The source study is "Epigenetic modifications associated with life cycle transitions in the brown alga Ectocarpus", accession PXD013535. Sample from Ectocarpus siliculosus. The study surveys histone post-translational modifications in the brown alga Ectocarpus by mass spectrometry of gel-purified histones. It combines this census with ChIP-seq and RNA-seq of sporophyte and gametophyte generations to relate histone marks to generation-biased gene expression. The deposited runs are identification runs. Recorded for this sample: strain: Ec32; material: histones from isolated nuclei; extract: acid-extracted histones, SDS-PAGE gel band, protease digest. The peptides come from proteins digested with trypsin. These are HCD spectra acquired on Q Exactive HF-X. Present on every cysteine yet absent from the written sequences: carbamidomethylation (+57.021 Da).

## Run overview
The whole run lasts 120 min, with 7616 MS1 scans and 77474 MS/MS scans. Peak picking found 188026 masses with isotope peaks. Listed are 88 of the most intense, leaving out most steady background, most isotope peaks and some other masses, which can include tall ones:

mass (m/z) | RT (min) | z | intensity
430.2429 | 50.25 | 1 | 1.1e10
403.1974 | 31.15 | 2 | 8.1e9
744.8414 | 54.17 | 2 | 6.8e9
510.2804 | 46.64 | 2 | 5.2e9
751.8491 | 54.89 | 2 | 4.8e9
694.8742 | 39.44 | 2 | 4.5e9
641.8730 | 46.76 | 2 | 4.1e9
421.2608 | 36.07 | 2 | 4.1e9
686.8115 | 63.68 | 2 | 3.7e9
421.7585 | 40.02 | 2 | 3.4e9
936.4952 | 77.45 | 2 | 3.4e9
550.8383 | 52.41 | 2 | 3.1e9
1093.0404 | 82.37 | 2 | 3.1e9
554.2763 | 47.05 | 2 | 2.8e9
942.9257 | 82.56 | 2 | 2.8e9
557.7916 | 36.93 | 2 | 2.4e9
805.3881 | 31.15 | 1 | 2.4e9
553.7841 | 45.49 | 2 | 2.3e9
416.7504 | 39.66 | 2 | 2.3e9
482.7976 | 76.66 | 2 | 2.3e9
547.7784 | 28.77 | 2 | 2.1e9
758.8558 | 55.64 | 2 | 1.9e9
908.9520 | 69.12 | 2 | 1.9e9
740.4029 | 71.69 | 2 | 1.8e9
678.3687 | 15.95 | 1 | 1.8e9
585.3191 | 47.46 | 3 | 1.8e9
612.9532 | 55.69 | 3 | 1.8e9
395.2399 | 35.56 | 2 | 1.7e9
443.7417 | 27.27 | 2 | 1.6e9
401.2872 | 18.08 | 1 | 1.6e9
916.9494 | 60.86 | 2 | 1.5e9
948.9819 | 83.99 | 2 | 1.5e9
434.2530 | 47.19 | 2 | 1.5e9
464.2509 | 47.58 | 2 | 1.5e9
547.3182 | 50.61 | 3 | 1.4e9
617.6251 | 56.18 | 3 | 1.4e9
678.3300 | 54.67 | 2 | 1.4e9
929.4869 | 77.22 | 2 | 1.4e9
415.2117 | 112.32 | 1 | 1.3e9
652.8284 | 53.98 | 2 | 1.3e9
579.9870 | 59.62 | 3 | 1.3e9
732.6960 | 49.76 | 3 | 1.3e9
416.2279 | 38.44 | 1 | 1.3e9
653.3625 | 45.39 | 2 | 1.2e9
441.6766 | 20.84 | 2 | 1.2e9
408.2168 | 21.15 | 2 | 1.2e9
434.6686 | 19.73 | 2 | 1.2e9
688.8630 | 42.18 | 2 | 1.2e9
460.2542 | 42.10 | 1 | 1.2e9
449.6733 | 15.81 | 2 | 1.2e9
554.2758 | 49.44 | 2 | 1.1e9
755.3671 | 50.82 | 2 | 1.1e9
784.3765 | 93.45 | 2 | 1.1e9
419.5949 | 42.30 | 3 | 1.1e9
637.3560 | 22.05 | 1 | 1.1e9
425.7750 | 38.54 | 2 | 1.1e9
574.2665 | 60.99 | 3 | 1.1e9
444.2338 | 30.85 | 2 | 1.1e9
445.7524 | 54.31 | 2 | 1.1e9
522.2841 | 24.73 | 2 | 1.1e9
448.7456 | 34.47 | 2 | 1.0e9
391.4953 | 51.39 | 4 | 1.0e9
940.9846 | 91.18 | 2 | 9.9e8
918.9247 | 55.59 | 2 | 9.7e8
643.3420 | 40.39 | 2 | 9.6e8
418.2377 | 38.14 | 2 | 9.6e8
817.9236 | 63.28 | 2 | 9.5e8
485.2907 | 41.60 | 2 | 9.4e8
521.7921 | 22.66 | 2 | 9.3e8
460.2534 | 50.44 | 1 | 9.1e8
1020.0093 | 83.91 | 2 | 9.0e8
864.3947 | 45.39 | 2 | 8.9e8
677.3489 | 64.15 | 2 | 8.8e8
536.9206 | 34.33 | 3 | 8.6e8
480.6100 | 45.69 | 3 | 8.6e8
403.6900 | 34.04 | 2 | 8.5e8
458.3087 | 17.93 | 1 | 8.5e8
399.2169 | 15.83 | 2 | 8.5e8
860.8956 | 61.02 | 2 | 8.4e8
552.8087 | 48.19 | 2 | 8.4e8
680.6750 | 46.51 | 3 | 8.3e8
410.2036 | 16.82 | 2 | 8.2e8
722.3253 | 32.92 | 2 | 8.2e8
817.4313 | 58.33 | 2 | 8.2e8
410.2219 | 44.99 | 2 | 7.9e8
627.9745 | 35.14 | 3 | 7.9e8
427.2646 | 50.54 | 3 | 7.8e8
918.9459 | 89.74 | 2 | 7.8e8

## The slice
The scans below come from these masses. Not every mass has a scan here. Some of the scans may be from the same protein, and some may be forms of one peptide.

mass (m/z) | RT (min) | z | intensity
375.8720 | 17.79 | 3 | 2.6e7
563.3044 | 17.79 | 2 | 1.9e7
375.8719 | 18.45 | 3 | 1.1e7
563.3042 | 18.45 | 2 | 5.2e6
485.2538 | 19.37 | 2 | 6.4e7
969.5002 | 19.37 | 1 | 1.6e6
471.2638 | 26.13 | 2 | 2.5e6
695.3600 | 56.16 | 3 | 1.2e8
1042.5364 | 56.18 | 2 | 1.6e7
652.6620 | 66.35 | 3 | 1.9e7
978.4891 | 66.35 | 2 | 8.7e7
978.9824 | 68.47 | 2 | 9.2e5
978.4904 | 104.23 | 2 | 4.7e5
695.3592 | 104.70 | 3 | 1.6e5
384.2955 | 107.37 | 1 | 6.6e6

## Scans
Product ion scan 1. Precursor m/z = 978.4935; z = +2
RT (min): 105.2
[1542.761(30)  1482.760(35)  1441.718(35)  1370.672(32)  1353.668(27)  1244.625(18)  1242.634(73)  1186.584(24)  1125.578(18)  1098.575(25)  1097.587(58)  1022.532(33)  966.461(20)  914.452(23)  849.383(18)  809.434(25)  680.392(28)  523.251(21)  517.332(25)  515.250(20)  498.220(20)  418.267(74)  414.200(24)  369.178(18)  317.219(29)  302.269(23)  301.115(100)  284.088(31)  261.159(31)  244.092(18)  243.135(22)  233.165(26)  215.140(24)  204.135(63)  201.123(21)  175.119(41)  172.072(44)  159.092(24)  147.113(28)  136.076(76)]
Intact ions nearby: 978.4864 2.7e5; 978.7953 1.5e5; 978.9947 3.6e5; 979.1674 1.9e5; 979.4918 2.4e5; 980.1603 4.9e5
Top hit: GNELTAQGYNVEYVTIGK - 99%
Fragment annotation: b3 301.115; imm(Y) 136.076; y4 418.267; y11 1242.634; y2 204.135; b2 172.072; y13 1441.718; y9 1022.532; y12 1370.672; b3-NH3 284.088; y14 1542.761; y3 317.219; y1 147.113; y6 680.392; y12-NH3 1353.668; y7 809.434; y5 517.332; b4 414.200; internal LT 215.140; internal EL 243.135; internal VT 201.123; b5 515.250; b5-NH3 498.220; internal NE 244.092

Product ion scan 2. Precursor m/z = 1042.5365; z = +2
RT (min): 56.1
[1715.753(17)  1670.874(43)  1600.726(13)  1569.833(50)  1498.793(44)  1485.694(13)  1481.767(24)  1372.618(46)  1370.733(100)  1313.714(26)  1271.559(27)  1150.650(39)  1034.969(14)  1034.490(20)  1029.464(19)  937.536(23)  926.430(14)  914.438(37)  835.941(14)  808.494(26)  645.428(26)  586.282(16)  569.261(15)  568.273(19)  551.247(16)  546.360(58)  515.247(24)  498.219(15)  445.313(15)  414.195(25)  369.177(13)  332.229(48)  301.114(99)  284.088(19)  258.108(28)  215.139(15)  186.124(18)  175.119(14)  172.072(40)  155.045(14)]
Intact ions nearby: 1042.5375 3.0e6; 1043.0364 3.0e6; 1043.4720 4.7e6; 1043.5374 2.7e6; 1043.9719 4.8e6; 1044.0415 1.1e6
Relative to scan 1, this peptide measures about 128.09 Da heavier. Recurring here: that scan's b2, b3, b4 and b5. Shifted by that mass: scan 1's y2 to 332.229 (y3 here), y3 to 445.313 (y4 here), y4 to 546.360 (y5 here), y5 to 645.428 (y6 here), y6 to 808.494 (y7 here).
Top hit: GNELTAQGYNVEYVTIGKK - 99%
Fragment annotation: y12 1370.733; b3 301.114; y5 546.360; y14 1569.833; y3 332.229; y13 1498.793; y15 1670.874; b2 172.072; y10 1150.650; y7 808.494; y6 645.428; y11 1313.714; b4 414.195; b5 515.247; y13-NH3 1481.767; y8 937.536; b3-NH3 284.088; b6-H2O 568.273; internal GK 186.124; b6 586.282; y4 445.313; b6-NH3 569.261; b5-NH3 498.219; internal LT 215.139; b2-NH3 155.045; y15²⁺ 835.941
Apparently also in the isolation window: AGEIDDLTNQDGYFEKDR [z=2] - y1 175.119; b3 258.108; y7 914.438; y8 1029.464; y10 1271.559; y11 1372.618; y12 1485.694; y13 1600.726; y14 1715.753

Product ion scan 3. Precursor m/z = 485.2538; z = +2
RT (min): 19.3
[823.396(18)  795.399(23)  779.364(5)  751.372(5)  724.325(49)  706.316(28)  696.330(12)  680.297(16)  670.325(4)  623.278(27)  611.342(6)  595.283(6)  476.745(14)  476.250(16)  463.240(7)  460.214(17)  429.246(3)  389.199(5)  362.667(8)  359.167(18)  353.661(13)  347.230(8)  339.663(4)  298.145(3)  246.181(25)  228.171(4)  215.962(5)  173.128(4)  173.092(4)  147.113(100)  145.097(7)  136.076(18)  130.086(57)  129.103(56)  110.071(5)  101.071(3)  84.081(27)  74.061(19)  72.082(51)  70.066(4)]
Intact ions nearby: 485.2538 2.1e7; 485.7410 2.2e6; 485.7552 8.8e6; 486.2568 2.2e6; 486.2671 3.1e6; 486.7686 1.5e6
Top hit: RSDTYTVK - 99%
Fragment annotation: y1 147.113; y1-NH3 130.086; y1-H2O 129.103; imm(V) 72.082; b6 724.325; b6-H2O 706.316; imm(K-NH3) 84.081; b5 623.278; y2 246.181; a7 795.399; imm(T) 74.061; imm(Y) 136.076; b7 823.396; b3 359.167; b4 460.214; precursor-H2O²⁺ 476.250; precursor-NH3²⁺ 476.745; b6-H2O²⁺ 353.661; a6 696.330; y3 347.230; b6²⁺ 362.667; y5 611.342; a5 595.283; y2-H2O 228.171

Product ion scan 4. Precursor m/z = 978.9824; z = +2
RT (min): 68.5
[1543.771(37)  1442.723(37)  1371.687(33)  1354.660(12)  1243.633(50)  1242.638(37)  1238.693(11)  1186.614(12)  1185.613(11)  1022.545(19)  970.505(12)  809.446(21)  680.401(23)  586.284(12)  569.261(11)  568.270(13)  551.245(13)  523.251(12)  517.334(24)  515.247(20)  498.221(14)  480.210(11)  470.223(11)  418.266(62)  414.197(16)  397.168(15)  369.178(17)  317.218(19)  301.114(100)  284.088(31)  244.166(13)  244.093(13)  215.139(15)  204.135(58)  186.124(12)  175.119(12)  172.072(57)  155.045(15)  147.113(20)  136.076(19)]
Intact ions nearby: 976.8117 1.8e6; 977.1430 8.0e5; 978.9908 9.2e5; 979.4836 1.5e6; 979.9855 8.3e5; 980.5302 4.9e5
Relative to scan 1, this peptide measures about 0.98 Da heavier. The peaks in common include scan 1's y2, y3, y4, y5, y6, y7, y9 and y11. Shifted by that mass: scan 1's y13 to 1442.723, y14 to 1543.771.
Top hit: GNELTAQ[+0.9840]GYNVEYVTIGK - 85%; or GNELTAQGYN[+0.9840]VEYVTIGK - 5%
Localization is not certain.
Fragment annotation (first sequence): b3 301.114; y4 418.266; y2 204.135; b2 172.072; y11 13C 1243.633; y14 1543.771; y13 1442.723; y11 1242.638; y12 1371.687; b3-NH3 284.088; y5 517.334; y6 680.401; y7 809.446; y1 147.113; b5 515.247; imm(Y) 136.076; y3 317.218; y9 1022.545; b4 414.197; b4-NH3 397.168; internal LT 215.139; b2-NH3 155.045; b5-NH3 498.221; b6-H2O 568.270; internal NE 244.093; y12-NH3 1354.660; y10 13C 1186.614; y2-H2O 186.124; b6 586.284; b6-NH3 569.261; y10 1185.613

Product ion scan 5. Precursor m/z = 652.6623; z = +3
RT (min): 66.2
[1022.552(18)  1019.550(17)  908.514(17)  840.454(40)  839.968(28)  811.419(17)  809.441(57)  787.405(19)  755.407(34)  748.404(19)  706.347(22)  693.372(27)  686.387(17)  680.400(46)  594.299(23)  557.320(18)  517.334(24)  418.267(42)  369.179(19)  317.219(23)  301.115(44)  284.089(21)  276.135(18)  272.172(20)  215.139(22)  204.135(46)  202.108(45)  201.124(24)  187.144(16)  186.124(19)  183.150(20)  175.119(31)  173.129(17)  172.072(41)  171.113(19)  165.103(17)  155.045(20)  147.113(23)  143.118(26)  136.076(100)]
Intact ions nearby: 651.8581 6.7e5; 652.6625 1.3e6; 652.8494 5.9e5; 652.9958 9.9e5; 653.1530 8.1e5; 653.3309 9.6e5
Same neutral mass as scan 1, in a different charge state, but 39 min earlier. Recurring here: that scan's y1, y2, y3, y4, y5, y6, y7 and y9.
Top hit: GNELTAQGYNVEYVTIGK - 99%
Fragment annotation: imm(Y) 136.076; y7 809.441; y2 204.135; y6 680.400; b3 301.115; y4 418.267; b2 172.072; internal IG-CO 143.118; y4-NH3²⁺ 201.124; y5 517.334; y3 317.219; y1 147.113; internal LT 215.139; b3-NH3 284.089; b2-NH3 155.045; y2-H2O 186.124; internal IG 171.113; y9 1022.552; y8 908.514; internal LT-CO 187.144

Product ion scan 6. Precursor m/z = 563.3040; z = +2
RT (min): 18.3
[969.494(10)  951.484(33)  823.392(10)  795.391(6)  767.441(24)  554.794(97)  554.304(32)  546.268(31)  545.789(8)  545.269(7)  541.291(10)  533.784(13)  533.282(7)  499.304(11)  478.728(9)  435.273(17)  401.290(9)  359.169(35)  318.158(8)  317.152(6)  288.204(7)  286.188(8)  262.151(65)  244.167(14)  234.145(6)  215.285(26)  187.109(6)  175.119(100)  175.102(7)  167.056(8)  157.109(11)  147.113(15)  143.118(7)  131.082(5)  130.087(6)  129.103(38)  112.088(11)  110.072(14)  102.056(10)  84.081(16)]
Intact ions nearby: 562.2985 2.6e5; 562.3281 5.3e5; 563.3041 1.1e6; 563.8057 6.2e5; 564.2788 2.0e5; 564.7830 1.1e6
Compared with scan 3, the neutral mass is about 156.10 Da heavier. The peaks in common include scan 3's b3 and b7. Shifted by that mass: that scan's y5 to 767.441 (y6 here).
Top hit: RSDTYTVKR - 90%
Fragment annotation: y1 175.119; precursor-NH3²⁺ 554.794; b3 359.169; b8 951.484; precursor-H2O²⁺ 554.304; y6 767.441; imm(K-NH3) 84.081; imm(R-NH3) 112.088; y1-H2O 157.109; b7 823.392; y8 969.494; y2-NH3 286.188

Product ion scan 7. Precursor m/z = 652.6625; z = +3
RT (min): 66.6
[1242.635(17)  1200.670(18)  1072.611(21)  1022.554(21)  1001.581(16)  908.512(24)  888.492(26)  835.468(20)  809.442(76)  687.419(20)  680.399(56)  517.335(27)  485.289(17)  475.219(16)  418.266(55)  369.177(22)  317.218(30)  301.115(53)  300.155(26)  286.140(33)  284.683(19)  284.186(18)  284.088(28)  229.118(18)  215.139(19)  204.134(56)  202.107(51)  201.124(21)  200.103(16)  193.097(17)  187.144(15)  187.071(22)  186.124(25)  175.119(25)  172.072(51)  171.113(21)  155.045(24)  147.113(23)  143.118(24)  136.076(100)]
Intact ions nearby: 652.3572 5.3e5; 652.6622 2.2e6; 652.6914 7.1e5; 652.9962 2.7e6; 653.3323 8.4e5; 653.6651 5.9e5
Same precursor as scan 5 and at about the same time. The peaks in common include that scan's y2, y3, y4, y5, y6, y7, y8 and y9.
Top hit: GNELTAQGYNVEYVTIGK - 99%
Fragment annotation: imm(Y) 136.076; y7 809.442; y6 680.399; y2 204.134; y4 418.266; b3 301.115; b2 172.072; y3 317.218; b3-NH3 284.088; y5 517.335; y2-H2O 186.124; internal IG-CO 143.118; b2-NH3 155.045; y8 908.512; y1 147.113; internal IG 171.113; y4-NH3²⁺ 201.124; y9 1022.554; internal LT 215.139; internal VE 229.118; y11 1242.635; internal AQ 200.103; internal LT-CO 187.144
Apparently also in the isolation window: ADVADLAVQALNSPSTVRK [z=3] - b2 187.071; b3 286.140; y6 687.419; y8 888.492; y9 1001.581; y10 1072.611; y11 1200.670

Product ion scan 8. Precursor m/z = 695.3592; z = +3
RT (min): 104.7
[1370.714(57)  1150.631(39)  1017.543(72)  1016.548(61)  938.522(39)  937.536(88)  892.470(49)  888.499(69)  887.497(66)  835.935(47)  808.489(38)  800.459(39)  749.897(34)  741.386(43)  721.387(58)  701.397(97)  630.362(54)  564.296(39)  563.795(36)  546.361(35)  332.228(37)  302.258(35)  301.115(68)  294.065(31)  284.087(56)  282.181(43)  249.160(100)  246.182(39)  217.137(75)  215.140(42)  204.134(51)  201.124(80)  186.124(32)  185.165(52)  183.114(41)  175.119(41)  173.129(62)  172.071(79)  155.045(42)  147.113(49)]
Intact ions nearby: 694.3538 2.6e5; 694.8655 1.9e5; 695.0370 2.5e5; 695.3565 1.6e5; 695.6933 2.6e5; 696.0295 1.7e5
Same neutral mass as scan 2, in a different charge state, but 49 min later. Shared peaks include that scan's b3, y3, y5, y7, y8, y10, y12 and y15²⁺.
Top hit: GNELTAQGYNVEYVTIGKK - 99%
Fragment annotation: y8 937.536; b2 172.071; b3 301.115; y12 1370.714; b3-NH3 284.087; y16²⁺ 892.470; y1 147.113; y15²⁺ 835.935; y13-NH3²⁺ 741.386; b2-NH3 155.045; y10 1150.631; y7 808.489; y3 332.228; y5 546.361; y13²⁺ 749.897

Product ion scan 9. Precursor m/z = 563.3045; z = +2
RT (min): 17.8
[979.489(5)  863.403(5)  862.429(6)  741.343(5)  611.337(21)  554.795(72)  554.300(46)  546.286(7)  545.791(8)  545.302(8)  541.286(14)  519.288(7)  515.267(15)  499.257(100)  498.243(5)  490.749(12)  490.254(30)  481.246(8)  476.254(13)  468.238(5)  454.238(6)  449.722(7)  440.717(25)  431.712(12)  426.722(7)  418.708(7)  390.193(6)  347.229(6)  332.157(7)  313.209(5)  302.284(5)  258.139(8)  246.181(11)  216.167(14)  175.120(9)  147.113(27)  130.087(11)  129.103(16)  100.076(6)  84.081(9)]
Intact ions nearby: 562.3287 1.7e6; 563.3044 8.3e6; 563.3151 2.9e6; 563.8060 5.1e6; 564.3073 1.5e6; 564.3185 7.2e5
Against scan 3, the neutral mass is about 156.10 Da heavier. Recurring here: scan 3's y1, y2, y3 and y5. Moved by the same mass, divided by the ion's charge: scan 3's b3 to 515.267 (b4 here), b6²⁺ to 440.717 (b7²⁺ here), b7 to 979.489 (b8 here).
Top hit: RRSDTYTVK - 99%
Fragment annotation: precursor-NH3²⁺ 554.795; precursor-H2O²⁺ 554.300; b8²⁺ 490.254; y1 147.113; b7²⁺ 440.717; y5 611.337; y1-H2O 129.103; b4 515.267; y8-H2O²⁺ 476.254; b7-H2O²⁺ 431.712; y1-NH3 130.087; y2 246.181; imm(K-NH3) 84.081; b4²⁺ 258.139; b8-H2O²⁺ 481.246; y3 347.229; b6²⁺ 390.193; b4-NH3 498.243; b7-NH3 863.403; b2 313.209; b8 979.489

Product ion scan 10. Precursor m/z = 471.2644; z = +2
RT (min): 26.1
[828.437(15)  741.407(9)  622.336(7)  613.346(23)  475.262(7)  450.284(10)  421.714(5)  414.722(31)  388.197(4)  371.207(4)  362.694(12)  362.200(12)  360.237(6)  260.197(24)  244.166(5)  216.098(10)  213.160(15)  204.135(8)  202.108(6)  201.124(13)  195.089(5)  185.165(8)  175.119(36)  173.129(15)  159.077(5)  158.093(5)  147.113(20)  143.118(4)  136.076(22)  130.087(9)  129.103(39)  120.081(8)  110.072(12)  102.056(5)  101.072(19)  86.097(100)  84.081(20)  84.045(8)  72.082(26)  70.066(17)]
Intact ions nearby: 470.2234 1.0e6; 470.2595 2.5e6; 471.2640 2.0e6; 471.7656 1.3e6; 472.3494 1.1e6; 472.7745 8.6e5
Top hit: ISQYFKR - 99%
Fragment annotation: imm(L/I) 86.097; y1 175.119; y6²⁺ 414.722; y4 613.346; imm(Y) 136.076; imm(K-NH3) 84.081; imm(Q) 101.072; y6 828.437; a2 173.129; b2 201.124; y5-NH3²⁺ 362.694; y3 450.284; internal SQ 216.098; y5 741.407; imm(Q-NH3) 84.045; imm(F) 120.081; y1-NH3 158.093; y5²⁺ 371.207

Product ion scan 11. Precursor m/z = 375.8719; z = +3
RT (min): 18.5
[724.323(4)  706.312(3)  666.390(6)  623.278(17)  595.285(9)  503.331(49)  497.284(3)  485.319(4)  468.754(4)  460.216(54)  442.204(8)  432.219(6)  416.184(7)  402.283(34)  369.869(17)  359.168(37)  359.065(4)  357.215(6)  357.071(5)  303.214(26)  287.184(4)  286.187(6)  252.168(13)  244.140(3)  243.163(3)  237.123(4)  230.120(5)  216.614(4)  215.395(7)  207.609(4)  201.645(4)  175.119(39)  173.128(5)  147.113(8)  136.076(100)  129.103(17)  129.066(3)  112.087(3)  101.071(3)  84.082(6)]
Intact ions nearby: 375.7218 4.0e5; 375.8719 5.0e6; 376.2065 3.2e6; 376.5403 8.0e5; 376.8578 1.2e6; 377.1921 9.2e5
Relative to scan 3, the neutral mass is about 156.10 Da heavier. The peaks in common include scan 3's b3, b4, b5 and b6. Moved by the same mass: scan 3's y1 to 303.214 (y2 here), y2 to 402.283 (y3 here), y3 to 503.331 (y4 here).
Top hit: RSDTYTVKR - 99%
Fragment annotation: imm(Y) 136.076; b4 460.216; y4 503.331; y1 175.119; b3 359.168; y3 402.283; y2 303.214; b5 623.278; precursor-H2O³⁺ 369.869; y4²⁺ 252.168; a5 595.285; b4-H2O 442.204; imm(K-NH3) 84.082; y2-NH3 286.187; a4 432.219; y5 666.390; y3²⁺ 201.645; b6 724.323; y4-H2O 485.319; y4-H2O²⁺ 243.163; imm(R-NH3) 112.087; b6-H2O 706.312; b2 244.140

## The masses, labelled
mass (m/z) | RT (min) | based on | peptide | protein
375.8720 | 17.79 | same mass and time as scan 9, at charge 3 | RRSDTYTVK | ATP
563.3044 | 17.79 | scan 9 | RRSDTYTVK | ATP
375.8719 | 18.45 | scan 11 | RSDTYTVKR | ATP
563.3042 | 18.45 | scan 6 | RSDTYTVKR | ATP
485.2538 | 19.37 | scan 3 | RSDTYTVK | ATP
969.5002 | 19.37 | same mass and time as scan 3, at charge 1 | RSDTYTVK | ATP
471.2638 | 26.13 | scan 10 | ISQYFKR | ATP
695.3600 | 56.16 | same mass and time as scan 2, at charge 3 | GNELTAQGYNVEYVTIGKK | ATP
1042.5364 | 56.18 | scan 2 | GNELTAQGYNVEYVTIGKK | ATP
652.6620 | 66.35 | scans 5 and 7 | GNELTAQGYNVEYVTIGK | ATP
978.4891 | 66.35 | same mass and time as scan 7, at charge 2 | GNELTAQGYNVEYVTIGK | ATP
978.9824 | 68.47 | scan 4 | GNELTAQ[+0.9840]GYNVEYVTIGK (site uncertain) | ATP
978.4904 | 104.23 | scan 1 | GNELTAQGYNVEYVTIGK | ATP
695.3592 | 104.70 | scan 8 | GNELTAQGYNVEYVTIGKK | ATP
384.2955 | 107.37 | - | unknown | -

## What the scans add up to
- Scans 1, 2, 3, 4, 5, 6, 7, 8, 9, 10 and 11: 6 peptides of ATP synthase gamma chain, chloroplastic (ATP, D8LBF0). These scans cover residues 160-194 of its 376 residues.